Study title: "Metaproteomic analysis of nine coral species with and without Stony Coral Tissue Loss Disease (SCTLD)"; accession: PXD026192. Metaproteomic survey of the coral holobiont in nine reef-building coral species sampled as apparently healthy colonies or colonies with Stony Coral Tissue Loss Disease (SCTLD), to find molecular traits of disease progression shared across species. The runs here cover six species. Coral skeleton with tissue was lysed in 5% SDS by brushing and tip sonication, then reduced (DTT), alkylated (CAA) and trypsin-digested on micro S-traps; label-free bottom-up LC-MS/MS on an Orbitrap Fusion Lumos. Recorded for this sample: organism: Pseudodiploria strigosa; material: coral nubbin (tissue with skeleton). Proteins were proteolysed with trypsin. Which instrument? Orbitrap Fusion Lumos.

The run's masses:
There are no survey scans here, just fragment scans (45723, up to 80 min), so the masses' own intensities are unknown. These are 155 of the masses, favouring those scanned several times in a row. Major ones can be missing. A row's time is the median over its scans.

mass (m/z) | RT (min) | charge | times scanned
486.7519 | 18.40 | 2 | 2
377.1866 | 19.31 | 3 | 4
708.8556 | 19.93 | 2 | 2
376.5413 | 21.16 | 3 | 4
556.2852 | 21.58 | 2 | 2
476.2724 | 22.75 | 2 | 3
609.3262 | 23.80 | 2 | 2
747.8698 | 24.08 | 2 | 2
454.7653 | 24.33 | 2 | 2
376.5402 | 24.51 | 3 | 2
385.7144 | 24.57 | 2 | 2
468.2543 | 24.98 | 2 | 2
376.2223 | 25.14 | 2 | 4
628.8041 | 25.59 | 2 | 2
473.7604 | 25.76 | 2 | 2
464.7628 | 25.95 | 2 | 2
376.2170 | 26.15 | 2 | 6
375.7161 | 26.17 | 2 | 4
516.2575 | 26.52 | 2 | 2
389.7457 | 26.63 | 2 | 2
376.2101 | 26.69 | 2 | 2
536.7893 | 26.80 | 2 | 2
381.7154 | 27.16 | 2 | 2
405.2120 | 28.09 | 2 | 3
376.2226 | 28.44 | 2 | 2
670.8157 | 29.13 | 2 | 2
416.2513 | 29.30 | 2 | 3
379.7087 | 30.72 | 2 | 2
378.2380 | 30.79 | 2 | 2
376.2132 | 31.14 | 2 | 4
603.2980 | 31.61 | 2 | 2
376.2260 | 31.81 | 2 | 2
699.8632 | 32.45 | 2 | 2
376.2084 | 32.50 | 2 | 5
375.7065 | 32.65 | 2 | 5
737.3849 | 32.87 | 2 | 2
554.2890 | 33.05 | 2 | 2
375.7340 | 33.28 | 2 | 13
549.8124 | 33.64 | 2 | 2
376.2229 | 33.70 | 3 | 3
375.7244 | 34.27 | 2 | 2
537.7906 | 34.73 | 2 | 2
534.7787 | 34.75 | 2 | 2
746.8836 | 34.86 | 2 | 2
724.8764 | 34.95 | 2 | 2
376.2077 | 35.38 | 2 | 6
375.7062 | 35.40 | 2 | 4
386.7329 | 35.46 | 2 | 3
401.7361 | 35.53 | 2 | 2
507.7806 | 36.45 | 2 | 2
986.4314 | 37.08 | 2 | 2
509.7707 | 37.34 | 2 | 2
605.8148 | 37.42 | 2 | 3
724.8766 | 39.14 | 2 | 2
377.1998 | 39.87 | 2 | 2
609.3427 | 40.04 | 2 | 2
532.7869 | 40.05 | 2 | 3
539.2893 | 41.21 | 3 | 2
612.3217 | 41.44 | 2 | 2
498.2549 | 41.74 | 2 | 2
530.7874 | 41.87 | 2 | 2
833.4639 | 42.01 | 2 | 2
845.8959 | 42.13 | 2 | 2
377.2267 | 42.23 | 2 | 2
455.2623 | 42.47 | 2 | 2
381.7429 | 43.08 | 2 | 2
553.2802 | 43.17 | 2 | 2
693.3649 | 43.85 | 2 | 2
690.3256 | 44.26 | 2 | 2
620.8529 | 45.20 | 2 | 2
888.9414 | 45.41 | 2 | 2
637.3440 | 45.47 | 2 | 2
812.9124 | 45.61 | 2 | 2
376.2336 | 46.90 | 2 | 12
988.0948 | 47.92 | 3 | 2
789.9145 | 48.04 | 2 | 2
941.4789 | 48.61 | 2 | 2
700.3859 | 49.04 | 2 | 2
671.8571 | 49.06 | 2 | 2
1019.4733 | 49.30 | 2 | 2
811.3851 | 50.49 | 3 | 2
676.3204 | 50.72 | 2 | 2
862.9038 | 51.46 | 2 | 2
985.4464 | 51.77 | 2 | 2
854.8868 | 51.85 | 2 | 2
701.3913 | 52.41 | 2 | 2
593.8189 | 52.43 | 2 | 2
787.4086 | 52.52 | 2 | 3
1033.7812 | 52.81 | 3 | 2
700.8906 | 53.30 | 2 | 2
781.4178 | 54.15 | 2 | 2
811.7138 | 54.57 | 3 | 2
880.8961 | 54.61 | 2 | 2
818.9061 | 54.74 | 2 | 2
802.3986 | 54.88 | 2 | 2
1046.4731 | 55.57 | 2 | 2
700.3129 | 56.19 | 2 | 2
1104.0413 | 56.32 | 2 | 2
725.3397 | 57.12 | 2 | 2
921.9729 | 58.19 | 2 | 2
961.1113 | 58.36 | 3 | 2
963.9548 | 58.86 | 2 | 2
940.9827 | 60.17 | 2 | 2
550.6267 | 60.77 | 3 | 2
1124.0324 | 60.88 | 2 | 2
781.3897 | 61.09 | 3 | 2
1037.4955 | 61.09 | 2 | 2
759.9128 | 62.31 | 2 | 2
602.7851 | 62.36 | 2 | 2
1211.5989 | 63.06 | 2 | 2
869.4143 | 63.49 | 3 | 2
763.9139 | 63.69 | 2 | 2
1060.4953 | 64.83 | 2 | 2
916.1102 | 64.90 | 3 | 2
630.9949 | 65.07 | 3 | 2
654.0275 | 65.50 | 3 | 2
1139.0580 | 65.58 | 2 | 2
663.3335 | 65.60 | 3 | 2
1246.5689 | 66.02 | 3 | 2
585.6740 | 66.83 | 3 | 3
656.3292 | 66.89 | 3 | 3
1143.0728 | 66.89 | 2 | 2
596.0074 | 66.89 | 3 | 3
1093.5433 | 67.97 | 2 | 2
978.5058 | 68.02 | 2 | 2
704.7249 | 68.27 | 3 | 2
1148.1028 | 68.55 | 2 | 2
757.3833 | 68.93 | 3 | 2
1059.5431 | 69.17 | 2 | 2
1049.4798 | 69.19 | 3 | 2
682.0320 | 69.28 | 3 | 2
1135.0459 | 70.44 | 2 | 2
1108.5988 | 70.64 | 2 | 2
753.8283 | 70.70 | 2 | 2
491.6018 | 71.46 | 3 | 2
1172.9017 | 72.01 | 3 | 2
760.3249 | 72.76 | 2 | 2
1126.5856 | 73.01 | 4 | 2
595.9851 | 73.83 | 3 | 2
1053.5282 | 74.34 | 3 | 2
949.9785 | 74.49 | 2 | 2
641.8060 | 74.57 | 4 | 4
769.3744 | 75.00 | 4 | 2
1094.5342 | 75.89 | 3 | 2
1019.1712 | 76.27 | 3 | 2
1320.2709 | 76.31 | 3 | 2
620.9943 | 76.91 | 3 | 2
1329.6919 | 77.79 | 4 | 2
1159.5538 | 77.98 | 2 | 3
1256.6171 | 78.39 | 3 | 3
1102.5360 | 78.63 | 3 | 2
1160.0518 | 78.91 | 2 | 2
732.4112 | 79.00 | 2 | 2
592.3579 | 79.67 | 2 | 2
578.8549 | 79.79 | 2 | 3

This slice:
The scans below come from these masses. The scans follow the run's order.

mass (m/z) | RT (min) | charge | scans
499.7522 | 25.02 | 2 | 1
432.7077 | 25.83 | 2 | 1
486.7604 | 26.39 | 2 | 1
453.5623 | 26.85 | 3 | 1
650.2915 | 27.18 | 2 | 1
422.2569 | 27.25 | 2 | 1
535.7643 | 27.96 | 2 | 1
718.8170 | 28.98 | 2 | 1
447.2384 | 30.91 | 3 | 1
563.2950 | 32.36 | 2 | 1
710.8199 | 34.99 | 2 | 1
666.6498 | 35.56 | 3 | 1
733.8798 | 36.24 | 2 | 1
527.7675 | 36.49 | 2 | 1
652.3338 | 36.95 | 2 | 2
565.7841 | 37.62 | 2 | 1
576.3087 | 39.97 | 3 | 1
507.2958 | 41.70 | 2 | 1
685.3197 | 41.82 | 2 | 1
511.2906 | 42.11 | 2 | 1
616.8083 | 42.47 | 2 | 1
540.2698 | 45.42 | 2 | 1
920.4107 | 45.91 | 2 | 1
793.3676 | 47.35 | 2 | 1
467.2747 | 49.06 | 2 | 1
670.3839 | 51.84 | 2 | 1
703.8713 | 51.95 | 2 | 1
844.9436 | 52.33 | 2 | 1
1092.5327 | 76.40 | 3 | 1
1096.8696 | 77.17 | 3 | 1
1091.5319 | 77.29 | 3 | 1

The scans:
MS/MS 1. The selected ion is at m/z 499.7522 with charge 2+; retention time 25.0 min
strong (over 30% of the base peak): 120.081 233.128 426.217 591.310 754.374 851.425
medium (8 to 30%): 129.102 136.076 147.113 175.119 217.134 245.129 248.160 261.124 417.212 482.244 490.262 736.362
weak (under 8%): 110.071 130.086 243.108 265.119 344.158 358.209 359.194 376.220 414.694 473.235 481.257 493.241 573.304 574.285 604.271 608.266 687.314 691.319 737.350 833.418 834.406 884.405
Assigned peaks:
y1	147.113
y2	248.160
y3	376.220
y4	490.262
y5	591.310
y6	754.374
y7	851.425
y7^2+	426.217
b2	245.129
y1-H2O	129.102
y1-NH3	130.086
y3-H2O	358.209
y3-NH3	359.194
y4-NH3	473.235
y5-H2O	573.304
y5-NH3	574.285
y6-H2O	736.362
y6-NH3	737.350
y7-H2O	833.418
y7-NH3	834.406
y7-H2O^2+	417.212
a2	217.134
internal PY-CO	233.128
internal NQ	243.108
internal PY	261.124
internal YT	265.119
internal TNQ	344.158
internal PYTNQ	604.271
immonium F	120.081
immonium Y	136.076
Possible peptides:
* FPYTNQTK, 0.99

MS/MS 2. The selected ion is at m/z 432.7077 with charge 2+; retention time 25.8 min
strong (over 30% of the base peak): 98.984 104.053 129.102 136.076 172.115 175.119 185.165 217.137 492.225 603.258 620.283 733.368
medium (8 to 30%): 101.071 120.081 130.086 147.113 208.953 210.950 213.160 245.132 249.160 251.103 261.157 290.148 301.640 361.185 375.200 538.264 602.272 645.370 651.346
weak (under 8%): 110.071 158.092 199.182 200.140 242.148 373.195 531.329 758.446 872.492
Assigned peaks:
y1	175.119
y2	290.148
y3	361.185
y4	492.225
y5	620.283
y6	733.368
b2	245.132
b3	373.195
y1-NH3	158.092
y5-H2O	602.272
y5-NH3	603.258
y5-H2O^2+	301.640
a2	217.137
internal LQ	242.148
immonium Q	101.071
immonium M	104.053
Possible peptides:
* MLQMADR, 0.99

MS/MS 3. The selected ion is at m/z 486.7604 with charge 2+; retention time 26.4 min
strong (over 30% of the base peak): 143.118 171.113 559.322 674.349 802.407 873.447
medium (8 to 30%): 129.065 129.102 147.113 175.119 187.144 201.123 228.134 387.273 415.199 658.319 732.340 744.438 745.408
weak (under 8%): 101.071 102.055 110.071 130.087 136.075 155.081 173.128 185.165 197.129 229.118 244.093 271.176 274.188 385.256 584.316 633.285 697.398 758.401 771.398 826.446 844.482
Assigned peaks:
y1	175.119
y2	274.188
y3	387.273
y5	559.322
y6	674.349
y8	802.407
y9	873.447
b2	171.113
b3	228.134
a2	143.118
internal AG-CO	101.071
internal AG	129.065
internal DL-CO	201.123
internal DL	229.118
internal GAD	244.093
Possible peptides:
* VAGADGDLVR, 0.99

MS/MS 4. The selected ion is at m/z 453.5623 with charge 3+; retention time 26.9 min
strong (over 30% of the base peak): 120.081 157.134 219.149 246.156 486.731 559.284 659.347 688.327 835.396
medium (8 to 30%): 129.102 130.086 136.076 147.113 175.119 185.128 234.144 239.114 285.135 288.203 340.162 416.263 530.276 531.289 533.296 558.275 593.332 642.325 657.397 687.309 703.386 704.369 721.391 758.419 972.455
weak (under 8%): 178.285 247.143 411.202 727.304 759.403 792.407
Assigned peaks:
y1	175.119
y2	246.156
y5	559.284
y6	688.327
y7	835.396
y8	972.455
y8^2+	486.731
b2	185.128
a2	157.134
internal TH	239.114
internal HF	285.135
internal TTH	340.162
internal ATTH	411.202
immonium F	120.081
Possible peptides:
* LATTHFEPTDAR, 0.99

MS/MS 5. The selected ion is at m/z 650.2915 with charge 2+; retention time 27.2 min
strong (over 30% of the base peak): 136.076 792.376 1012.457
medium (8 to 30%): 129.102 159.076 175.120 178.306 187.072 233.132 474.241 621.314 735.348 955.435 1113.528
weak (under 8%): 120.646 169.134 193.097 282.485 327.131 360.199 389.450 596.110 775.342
Assigned peaks:
y1	175.120
y3	360.199
y4	474.241
y5	621.314
y6	735.348
y7	792.376
y8	955.435
y9	1012.457
y10	1113.528
b2	187.072
y7-NH3	775.342
b4-H2O	327.131
a2	159.076
immonium Y	136.076
Possible peptides:
* ADTGYGNFNNAR, 0.99

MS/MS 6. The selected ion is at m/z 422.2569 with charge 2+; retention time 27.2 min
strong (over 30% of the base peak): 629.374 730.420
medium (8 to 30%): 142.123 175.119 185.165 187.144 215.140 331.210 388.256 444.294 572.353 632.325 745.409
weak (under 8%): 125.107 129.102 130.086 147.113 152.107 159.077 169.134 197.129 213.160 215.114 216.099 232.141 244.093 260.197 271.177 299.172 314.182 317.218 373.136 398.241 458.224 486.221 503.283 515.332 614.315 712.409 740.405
Assigned peaks:
y1	175.119
y2	232.141
y3	331.210
y4	444.294
y5	515.332
y6	572.353
y7	629.374
y8	730.420
b2	215.140
y2-NH3	215.114
y3-NH3	314.182
y8-H2O	712.409
b2-H2O	197.129
a2	187.144
internal TG	159.077
internal LV-CO	185.165
internal LV	213.160
internal TGG	216.099
internal GGAL	299.172
Possible peptides:
* LTGGALVGR, 0.99

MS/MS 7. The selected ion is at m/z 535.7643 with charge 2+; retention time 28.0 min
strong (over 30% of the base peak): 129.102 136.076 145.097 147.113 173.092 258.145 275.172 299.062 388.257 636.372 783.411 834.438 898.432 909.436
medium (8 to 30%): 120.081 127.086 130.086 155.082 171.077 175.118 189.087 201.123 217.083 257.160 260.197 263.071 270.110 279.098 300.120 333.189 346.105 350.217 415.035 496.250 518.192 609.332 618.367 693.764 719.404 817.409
Assigned peaks:
y1	147.113
y2	275.172
y3	388.257
y5	636.372
y6	783.411
y7	898.432
b2	173.092
y1-H2O	129.102
y1-NH3	130.086
y2-H2O	257.160
y2-NH3	258.145
y5-H2O	618.367
y6-CH4SO	719.404
y7-CH4SO	834.438
b2-H2O	155.082
b3-H2O	270.110
b5-H2O	518.192
a2	145.097
internal TD-CO	189.087
internal TD	217.083
internal DM[Oxidation]	263.071
immonium F	120.081
Possible peptides:
* ATDM[Oxidation]TFLQK, 0.99

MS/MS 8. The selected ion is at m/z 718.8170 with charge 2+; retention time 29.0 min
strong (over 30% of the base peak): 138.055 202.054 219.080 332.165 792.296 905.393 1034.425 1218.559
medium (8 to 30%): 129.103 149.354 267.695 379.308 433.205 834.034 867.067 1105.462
Assigned peaks:
y4	433.205
y7	792.296
y8	905.393
y9	1034.425
y10	1105.462
y11	1218.559
b2	219.080
b3	332.165
y1-H2O	129.103
Possible peptides:
* AM[Oxidation]IAEIDEDNDGK, 0.99

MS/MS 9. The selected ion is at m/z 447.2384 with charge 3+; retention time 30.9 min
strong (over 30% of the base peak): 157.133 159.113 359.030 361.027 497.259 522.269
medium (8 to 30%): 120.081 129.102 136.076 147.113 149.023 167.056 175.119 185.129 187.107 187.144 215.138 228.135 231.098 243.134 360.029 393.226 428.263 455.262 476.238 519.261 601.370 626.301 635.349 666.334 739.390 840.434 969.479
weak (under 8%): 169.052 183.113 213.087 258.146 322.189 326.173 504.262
Assigned peaks:
y1	175.119
y4	497.259
y5	626.301
y6	739.390
y7	840.434
y8	969.479
b2	187.107
b3	258.146
b10^2+	519.261
y8-H2O^2+	476.238
a2	159.113
Possible peptides:
* SVALETLEGHQR, 0.99

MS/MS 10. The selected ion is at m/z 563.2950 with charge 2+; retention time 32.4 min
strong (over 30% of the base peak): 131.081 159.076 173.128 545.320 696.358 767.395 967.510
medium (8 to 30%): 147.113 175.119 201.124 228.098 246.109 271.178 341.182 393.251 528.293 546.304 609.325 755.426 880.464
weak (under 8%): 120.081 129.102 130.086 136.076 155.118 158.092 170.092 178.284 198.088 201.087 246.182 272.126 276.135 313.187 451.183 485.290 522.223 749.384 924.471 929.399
Assigned peaks:
y1	147.113
y2	246.182
y3	393.251
y5	609.325
y6	696.358
y7	767.395
y9	967.510
b2	159.076
b3	246.109
y1-H2O	129.102
y1-NH3	130.086
y7-H2O	749.384
b3-H2O	228.098
b4-H2O	341.182
a2	131.081
internal SI-CO	173.128
internal SI	201.124
internal SSEF	451.183
immonium F	120.081
Possible peptides:
* SASIASSEFVK, 0.99

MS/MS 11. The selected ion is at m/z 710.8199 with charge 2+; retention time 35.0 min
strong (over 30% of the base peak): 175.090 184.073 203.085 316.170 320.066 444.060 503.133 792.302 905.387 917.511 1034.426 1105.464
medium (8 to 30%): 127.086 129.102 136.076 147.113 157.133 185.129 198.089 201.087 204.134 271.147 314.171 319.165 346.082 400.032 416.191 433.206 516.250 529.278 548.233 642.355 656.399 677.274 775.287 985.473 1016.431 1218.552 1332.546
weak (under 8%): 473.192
Against scan 8, this peptide measures about 15.99 Da lighter. Recurring here: that scan's y4, y7, y8, y9, y10 and y11. Moved by the same mass: scan 8's b2 to 203.085, b3 to 316.170.
Assigned peaks:
y1	147.113
y2	204.134
y3	319.165
y4	433.206
y5	548.233
y6	677.274
y7	792.302
y8	905.387
y9	1034.426
y10	1105.464
y11	1218.552
b2	203.085
b3	316.170
b5	516.250
y1-H2O	129.102
a2	175.090
internal IA-CO	157.133
internal IA	185.129
internal AE	201.087
internal IAE	314.171
internal IDED	473.192
Possible peptides:
* AMIAEIDEDNDGK, 0.99

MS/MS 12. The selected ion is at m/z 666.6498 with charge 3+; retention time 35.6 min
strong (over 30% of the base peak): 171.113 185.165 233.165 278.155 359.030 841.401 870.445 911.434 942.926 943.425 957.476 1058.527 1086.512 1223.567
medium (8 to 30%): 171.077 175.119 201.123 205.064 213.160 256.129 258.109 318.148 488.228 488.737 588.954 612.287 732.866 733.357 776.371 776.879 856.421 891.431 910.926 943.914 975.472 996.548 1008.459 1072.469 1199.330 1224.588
Assigned peaks:
y2	278.155
y7	856.421
y8	957.476
y9	1086.512
y10	1223.567
y10^2+	612.287
y13^2+	732.866
y14^2+	776.371
y17^2+	942.926
b2	171.113
b3	318.148
y17-CH4SO^2+	910.926
y14^2+ 13C	776.879
y17-CH4SO^2+ 13C	911.434
y17^2+ 13C	943.425
Possible peptides:
* LGM[Oxidation]ESAGIHETTYNSIMK, 0.50
* IGM[Oxidation]ESAGIHETTYNSIMK, 0.50

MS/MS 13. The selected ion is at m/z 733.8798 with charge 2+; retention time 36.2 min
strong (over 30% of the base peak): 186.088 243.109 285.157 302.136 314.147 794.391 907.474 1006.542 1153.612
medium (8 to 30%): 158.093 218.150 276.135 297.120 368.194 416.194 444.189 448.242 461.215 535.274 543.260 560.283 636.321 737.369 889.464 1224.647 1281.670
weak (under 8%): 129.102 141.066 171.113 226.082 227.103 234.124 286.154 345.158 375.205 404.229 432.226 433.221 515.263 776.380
Assigned peaks:
y2	218.150
y4	448.242
y5	535.274
y6	636.321
y7	737.369
y8	794.391
y9	907.474
y10	1006.542
y11	1153.612
y12	1224.647
y13	1281.670
b2	186.088
b3	243.109
b4	314.147
b5	461.215
b6	560.283
y1-H2O	129.102
y8-H2O	776.380
y9-H2O	889.464
b3-NH3	226.082
b4-NH3	297.120
b5-NH3	444.189
b6-NH3	543.260
a2	158.093
a4	286.154
a5	433.221
internal IG	171.113
internal GAF	276.135
internal TEA	302.136
internal GAFV	375.205
Possible peptides:
* NAGAFVIGTTSTEAK, 0.99

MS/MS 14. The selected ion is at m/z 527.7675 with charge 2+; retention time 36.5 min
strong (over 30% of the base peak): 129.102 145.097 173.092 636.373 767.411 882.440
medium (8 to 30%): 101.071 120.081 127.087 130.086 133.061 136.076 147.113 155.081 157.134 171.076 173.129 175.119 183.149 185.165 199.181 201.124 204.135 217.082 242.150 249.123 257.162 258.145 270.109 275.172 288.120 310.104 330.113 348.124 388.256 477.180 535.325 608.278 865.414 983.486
Compared with scan 7, the neutral mass is about 15.99 Da lighter. The peaks in common include scan 7's b2, y1, y2, y3 and y5. Moved by the same mass: that scan's y6 to 767.411, y7 to 882.440.
Assigned peaks:
y1	147.113
y2	275.172
y3	388.256
y4	535.325
y5	636.373
y6	767.411
y7	882.440
y8	983.486
b2	173.092
b3	288.120
y1-H2O	129.102
y1-NH3	130.086
y2-H2O	257.162
y2-NH3	258.145
y7-NH3	865.414
b2-H2O	155.081
b3-H2O	270.109
a2	145.097
internal TD	217.082
internal LQ	242.150
internal TF	249.123
internal TDM-H2O	330.113
internal TDM	348.124
immonium Q	101.071
immonium F	120.081
Possible peptides:
* ATDMTFLQK, 0.99

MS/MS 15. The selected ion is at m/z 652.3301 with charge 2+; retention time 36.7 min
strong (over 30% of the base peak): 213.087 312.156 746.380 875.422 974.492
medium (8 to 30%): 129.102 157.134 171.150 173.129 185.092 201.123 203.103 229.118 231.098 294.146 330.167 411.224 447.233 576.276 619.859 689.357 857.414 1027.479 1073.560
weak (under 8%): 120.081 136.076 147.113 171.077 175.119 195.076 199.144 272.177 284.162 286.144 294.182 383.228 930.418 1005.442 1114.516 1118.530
Assigned peaks:
y1	175.119
y4	447.233
y5	576.276
y6	689.357
y7	746.380
y8	875.422
y9	974.492
y10	1073.560
b2	231.098
b3	330.167
b2-H2O	213.087
b3-H2O	312.156
b4-H2O	411.224
a2	203.103
internal VV-CO	171.150
internal TV-CO	173.129
internal VV	199.144
internal TV	201.123
internal VE	229.118
Possible peptides:
* ETVVEGLENTGR, 0.99

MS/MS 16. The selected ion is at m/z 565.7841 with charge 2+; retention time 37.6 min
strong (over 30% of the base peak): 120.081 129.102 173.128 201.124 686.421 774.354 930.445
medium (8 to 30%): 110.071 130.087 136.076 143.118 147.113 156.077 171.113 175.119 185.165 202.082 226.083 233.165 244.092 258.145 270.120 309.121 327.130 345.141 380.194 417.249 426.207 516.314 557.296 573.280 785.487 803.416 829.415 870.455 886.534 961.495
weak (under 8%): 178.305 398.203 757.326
Assigned peaks:
y1	156.077
y2	270.120
y4	426.207
y5	573.280
y7	774.354
y9	930.445
b2	201.124
b3	258.145
y7-NH3	757.326
a2	173.128
immonium H	110.071
immonium F	120.081
Possible peptides:
* SIGVSNFGVNH, 0.99

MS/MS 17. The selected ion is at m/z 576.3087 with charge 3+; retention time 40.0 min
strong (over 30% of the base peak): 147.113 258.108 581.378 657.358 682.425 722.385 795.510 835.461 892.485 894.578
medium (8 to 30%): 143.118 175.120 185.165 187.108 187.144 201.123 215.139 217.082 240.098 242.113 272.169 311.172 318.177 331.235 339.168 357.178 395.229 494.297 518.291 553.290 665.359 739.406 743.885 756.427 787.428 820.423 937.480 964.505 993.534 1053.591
Assigned peaks:
y1	147.113
y3	331.235
y7	657.358
y8	756.427
y11	1053.591
y2-NH3	201.123
y8-NH3	739.406
y11-H2O^2+	518.291
a2	143.118
internal VPGG	311.172
internal GDLA	357.178
internal PPTV	395.229
internal PPTVV	494.297
Possible peptides:
* GINYEPPTVVPGGDLAK, 0.80

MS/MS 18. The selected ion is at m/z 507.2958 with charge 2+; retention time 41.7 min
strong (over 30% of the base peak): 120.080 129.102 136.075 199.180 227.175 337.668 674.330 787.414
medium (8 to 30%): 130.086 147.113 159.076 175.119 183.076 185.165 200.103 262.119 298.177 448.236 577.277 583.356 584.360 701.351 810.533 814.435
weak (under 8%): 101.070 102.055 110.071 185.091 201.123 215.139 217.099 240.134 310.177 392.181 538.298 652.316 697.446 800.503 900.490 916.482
Assigned peaks:
y1	175.119
y4	448.236
y5	577.277
y6	674.330
y6^2+	337.668
y7	787.414
y8	900.490
b2	227.175
a2	199.180
immonium E	102.055
Possible peptides:
* IILPEMAAR, 0.99

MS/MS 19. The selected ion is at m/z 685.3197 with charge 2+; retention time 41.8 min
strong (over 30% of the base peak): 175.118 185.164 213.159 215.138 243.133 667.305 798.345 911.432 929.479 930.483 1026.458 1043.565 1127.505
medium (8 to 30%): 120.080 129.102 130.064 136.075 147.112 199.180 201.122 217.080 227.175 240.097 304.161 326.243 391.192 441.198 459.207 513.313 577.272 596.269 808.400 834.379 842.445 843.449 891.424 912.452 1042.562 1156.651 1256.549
Assigned peaks:
y1	175.118
y2	304.161
y4	596.269
y5	667.305
y6	798.345
y7	911.432
y8	1026.458
y9	1127.505
y10	1256.549
b2	243.133
b4	459.207
b4-H2O	441.198
a2	215.138
internal TD	217.080
immonium Y	136.075
Possible peptides:
* IETDIMAYEER, 0.99

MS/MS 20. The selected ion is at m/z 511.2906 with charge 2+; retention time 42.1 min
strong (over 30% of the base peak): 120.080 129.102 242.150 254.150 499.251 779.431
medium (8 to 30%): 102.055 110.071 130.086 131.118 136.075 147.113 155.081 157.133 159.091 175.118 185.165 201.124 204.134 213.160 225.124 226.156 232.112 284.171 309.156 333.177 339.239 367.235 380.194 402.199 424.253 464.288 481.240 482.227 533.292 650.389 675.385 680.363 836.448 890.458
Assigned peaks:
y1	147.113
y2	204.134
y3	333.177
y5	533.292
y6	680.363
y7	779.431
b2	242.150
y1-H2O	129.102
y1-NH3	130.086
y8-NH3	890.458
b2-NH3	225.124
immonium E	102.055
immonium F	120.080
Possible peptides:
* LQVFSLEGK as its M+1 isotope, 0.90

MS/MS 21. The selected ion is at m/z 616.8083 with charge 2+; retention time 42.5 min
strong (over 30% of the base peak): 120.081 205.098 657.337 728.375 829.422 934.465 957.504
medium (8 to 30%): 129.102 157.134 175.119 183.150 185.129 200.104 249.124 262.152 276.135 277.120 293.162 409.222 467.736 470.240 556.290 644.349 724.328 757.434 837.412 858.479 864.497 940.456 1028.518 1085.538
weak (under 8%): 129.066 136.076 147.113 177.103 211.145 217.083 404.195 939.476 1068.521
Assigned peaks:
y1	175.119
y2	262.152
y3	409.222
y4	556.290
y5	657.337
y6	728.375
y7	829.422
y9	1028.518
y10	1085.538
b2	205.098
b3	276.135
b4	404.195
y8-H2O	939.476
y8-NH3	940.456
y8-H2O^2+	470.240
y10-NH3	1068.521
a2	177.103
internal GA	129.066
internal AQ	200.104
internal TF	249.124
immonium F	120.081
Possible peptides:
* FGAQTATFFSR, 0.99

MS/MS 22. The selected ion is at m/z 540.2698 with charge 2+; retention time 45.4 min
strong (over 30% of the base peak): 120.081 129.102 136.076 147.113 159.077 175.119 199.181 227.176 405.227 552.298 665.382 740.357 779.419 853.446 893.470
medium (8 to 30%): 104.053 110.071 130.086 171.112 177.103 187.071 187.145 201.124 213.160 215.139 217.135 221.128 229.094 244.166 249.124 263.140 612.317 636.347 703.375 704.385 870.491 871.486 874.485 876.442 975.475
Assigned peaks:
y1	175.119
y3	405.227
y4	552.298
y5	665.382
y6	779.419
y7	893.470
b2	187.071
y7-NH3	876.442
a2	159.077
internal NN	229.094
immonium M	104.053
immonium F	120.081
Possible peptides:
* DANNLFMVR, 0.99

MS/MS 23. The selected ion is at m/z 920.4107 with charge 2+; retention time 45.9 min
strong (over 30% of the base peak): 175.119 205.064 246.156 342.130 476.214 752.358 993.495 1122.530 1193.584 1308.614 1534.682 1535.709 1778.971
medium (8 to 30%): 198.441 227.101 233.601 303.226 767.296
Assigned peaks:
y1	175.119
y2	246.156
y4	476.214
y6	752.358
y8	993.495
y9	1122.530
y10	1193.584
y11	1308.614
y13	1534.682
b2	205.064
internal PE	227.101
internal PED	342.130
Possible peptides:
* GM[Oxidation]TPEDAELQYLDN[Deamidated]AR, 0.99

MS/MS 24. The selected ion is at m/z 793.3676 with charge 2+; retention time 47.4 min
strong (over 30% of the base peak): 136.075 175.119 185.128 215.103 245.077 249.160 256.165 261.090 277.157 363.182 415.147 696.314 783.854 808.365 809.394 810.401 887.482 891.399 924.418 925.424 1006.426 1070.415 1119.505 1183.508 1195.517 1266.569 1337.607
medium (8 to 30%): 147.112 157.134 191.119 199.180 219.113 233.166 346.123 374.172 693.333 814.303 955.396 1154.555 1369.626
Assigned peaks:
y1	175.119
y5	693.333
y6	808.365
y7	955.396
y8	1070.415
y9	1183.508
b2	185.128
b3	256.165
y7-CH4SO	891.399
y8-CH4SO	1006.426
y9-CH4SO	1119.505
y10-CH4SO	1266.569
y11-CH4SO	1337.607
a2	157.134
Possible peptides:
* LAAFLDM[Oxidation]DENQFR, 0.99

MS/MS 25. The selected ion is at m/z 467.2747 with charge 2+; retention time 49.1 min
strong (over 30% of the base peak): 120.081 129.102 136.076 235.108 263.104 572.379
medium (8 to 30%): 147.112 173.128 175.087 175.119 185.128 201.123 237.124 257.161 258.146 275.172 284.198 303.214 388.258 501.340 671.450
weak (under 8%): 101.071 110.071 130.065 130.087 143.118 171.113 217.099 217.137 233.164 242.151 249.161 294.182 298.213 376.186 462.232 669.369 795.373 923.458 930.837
Assigned peaks:
y1	147.112
y2	275.172
y3	388.258
y4	501.340
y5	572.379
y6	671.450
b2	263.104
y1-H2O	129.102
y1-NH3	130.087
y2-H2O	257.161
y2-NH3	258.146
a2	235.108
internal VA-CO	143.118
internal VA	171.113
internal AI	185.128
internal LQ	242.151
internal VAI	284.198
internal AIL	298.213
immonium Q	101.071
immonium F	120.081
Possible peptides:
* DFVAILQK, 0.50
* DFVALLQK, 0.50

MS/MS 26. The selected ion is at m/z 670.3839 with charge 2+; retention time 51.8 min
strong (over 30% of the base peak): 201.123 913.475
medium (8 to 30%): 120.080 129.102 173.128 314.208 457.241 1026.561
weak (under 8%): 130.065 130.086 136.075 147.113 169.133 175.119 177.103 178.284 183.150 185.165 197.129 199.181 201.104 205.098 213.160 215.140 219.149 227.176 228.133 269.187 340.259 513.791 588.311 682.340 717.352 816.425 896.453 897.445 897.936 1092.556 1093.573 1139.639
Assigned peaks:
y1	175.119
y6	717.352
y7	816.425
y8	913.475
y8^2+	457.241
y9	1026.561
y10	1139.639
b2	201.123
b3	314.208
y8-NH3	896.453
a2	173.128
internal PV-CO	169.133
internal VL-CO	185.165
internal PV	197.129
internal LL-CO	199.181
internal VL	213.160
internal LL	227.176
Possible peptides:
* TVLLPVDNELAR, 0.95

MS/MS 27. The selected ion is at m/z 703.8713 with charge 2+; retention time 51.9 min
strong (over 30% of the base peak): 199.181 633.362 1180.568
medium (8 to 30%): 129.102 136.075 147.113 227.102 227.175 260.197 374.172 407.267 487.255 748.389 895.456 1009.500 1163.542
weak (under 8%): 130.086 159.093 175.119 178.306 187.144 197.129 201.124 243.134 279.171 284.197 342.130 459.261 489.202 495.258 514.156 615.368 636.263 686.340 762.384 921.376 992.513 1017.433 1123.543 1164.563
Assigned peaks:
y1	147.113
y2	260.197
y3	407.267
y5	633.362
y6	748.389
y7	895.456
y8	1009.500
y9	1123.543
y10	1180.568
b2	227.175
b3	284.197
y1-H2O	129.102
y1-NH3	130.086
y10-NH3	1163.542
b5-NH3	495.258
a2	199.181
internal PE	227.102
internal DPE	342.130
internal PEF	374.172
internal PEFI	487.255
internal FDPE	489.202
Possible peptides:
* LLGNNFDPEFIK, 0.99

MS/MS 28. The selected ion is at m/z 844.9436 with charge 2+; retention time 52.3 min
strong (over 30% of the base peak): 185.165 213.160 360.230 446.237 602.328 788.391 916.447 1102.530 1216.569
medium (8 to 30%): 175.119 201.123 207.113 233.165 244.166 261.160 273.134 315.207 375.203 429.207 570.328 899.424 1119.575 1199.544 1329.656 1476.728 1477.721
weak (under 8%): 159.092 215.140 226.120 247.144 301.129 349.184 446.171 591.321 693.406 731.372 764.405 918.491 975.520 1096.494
Assigned peaks:
y1	175.119
y3	349.184
y4	446.237
y6	602.328
y7	731.372
y8	788.391
y9	916.447
y10	1102.530
y11	1216.569
y12	1329.656
y13	1476.728
b2	213.160
b3	360.230
y4-NH3	429.207
y9-NH3	899.424
y11-NH3	1199.544
b5-NH3	570.328
a2	185.165
internal FI-CO	233.165
internal VF	247.144
internal FI	261.160
internal NW-CO	273.134
internal NW	301.129
internal FIN	375.203
immonium W	159.092
y13 13C	1477.721
Possible peptides:
* IVFINWQGEGVPSSR, 0.99

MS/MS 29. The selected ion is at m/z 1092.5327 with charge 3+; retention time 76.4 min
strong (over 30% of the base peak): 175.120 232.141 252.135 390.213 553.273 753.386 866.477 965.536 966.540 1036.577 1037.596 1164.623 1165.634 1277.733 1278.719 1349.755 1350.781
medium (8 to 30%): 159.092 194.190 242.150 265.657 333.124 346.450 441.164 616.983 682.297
Assigned peaks:
y1	175.120
y2	232.141
y4	390.213
y5	553.273
y7	753.386
y8	866.477
y9	965.536
y10	1036.577
y11	1165.634
y12	1278.719
y13	1349.755
internal QI	242.150
y9 13C	966.540
Possible peptides:
* M[Oxidation]TQIMFETFSMPAMYVAIQ[Deamidated]AVLSLYASGR as its M+2 isotope, 0.80

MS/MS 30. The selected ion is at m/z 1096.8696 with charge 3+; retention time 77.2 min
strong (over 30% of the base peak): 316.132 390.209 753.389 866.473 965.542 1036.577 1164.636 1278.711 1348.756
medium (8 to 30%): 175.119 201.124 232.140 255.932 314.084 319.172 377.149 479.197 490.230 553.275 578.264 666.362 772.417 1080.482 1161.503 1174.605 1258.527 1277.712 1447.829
Assigned peaks:
y1	175.119
y2	232.140
y3	319.172
y4	390.209
y5	553.275
y6	666.362
y7	753.389
y8	866.473
y9	965.542
y10	1036.577
y11	1164.636
y12	1277.712
y13	1348.756
y14	1447.829
b3	377.149
b4	490.230
b9	1161.503
internal LS	201.124
internal SMP	316.132
Possible peptides:
* M[Oxidation]TQIM[Oxidation]FETFSMPAMYVAIQAVLSLYASGR, 0.45
* M[Oxidation]TQIMFETFSM[Oxidation]PAMYVAIQAVLSLYASGR, 0.30
* M[Oxidation]TQIMFETFSMPAM[Oxidation]YVAIQAVLSLYASGR, 0.25

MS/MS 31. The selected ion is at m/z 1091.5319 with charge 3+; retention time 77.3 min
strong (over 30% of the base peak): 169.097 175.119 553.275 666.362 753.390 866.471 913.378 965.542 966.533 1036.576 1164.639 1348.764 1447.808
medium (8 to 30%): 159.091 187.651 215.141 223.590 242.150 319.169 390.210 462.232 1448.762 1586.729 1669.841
Assigned peaks:
y1	175.119
y3	319.169
y4	390.210
y5	553.275
y6	666.362
y7	753.390
y8	866.471
y9	965.542
y10	1036.576
y11	1164.639
y13	1348.764
y14	1447.808
internal PA	169.097
internal QI	242.150
Possible peptides:
* MTQIM[Oxidation]FETFSMPAMYVAIQAVLSLYASGR, 0.40
* MTQIMFETFSM[Oxidation]PAMYVAIQAVLSLYASGR, 0.20
* MTQIMFETFSMPAM[Oxidation]YVAIQAVLSLYASGR, 0.15
* M[Oxidation]TQIMFETFSMPAMYVAIQAVLSLYASGR, 0.15

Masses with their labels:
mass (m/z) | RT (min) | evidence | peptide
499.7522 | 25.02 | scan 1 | FPYTNQTK
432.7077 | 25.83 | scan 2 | MLQMADR
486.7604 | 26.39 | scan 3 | VAGADGDLVR
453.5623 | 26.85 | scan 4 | LATTHFEPTDAR
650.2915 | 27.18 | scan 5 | ADTGYGNFNNAR
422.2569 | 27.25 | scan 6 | LTGGALVGR
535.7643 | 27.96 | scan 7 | ATDM[Oxidation]TFLQK
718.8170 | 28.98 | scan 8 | AM[Oxidation]IAEIDEDNDGK
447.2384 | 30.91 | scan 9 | SVALETLEGHQR
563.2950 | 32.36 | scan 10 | SASIASSEFVK
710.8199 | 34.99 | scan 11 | AMIAEIDEDNDGK
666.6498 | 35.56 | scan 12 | LGM[Oxidation]ESAGIHETTYNSIMK (I or L uncertain)
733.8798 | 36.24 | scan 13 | NAGAFVIGTTSTEAK
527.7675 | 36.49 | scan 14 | ATDMTFLQK
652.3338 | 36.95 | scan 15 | ETVVEGLENTGR
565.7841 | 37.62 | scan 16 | SIGVSNFGVNH
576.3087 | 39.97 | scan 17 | GINYEPPTVVPGGDLAK (uncertain)
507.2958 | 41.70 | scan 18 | IILPEMAAR
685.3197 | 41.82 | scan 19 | IETDIMAYEER
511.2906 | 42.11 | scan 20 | LQVFSLEGK as its M+1 isotope
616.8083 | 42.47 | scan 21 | FGAQTATFFSR
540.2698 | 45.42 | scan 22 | DANNLFMVR
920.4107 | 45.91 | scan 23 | GM[Oxidation]TPEDAELQYLDN[Deamidated]AR
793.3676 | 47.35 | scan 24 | LAAFLDM[Oxidation]DENQFR
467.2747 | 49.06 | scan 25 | DFVAILQK (I or L uncertain)
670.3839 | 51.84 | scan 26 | TVLLPVDNELAR
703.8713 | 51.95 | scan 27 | LLGNNFDPEFIK
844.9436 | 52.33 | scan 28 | IVFINWQGEGVPSSR
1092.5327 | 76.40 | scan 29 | M[Oxidation]TQIMFETFSMPAMYVAIQ[Deamidated]AVLSLYASGR as its M+2 isotope (uncertain)
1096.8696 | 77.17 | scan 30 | M[Oxidation]TQIM[Oxidation]FETFSMPAMYVAIQAVLSLYASGR (site uncertain)
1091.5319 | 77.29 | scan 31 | MTQIM[Oxidation]FETFSMPAMYVAIQAVLSLYASGR (site uncertain)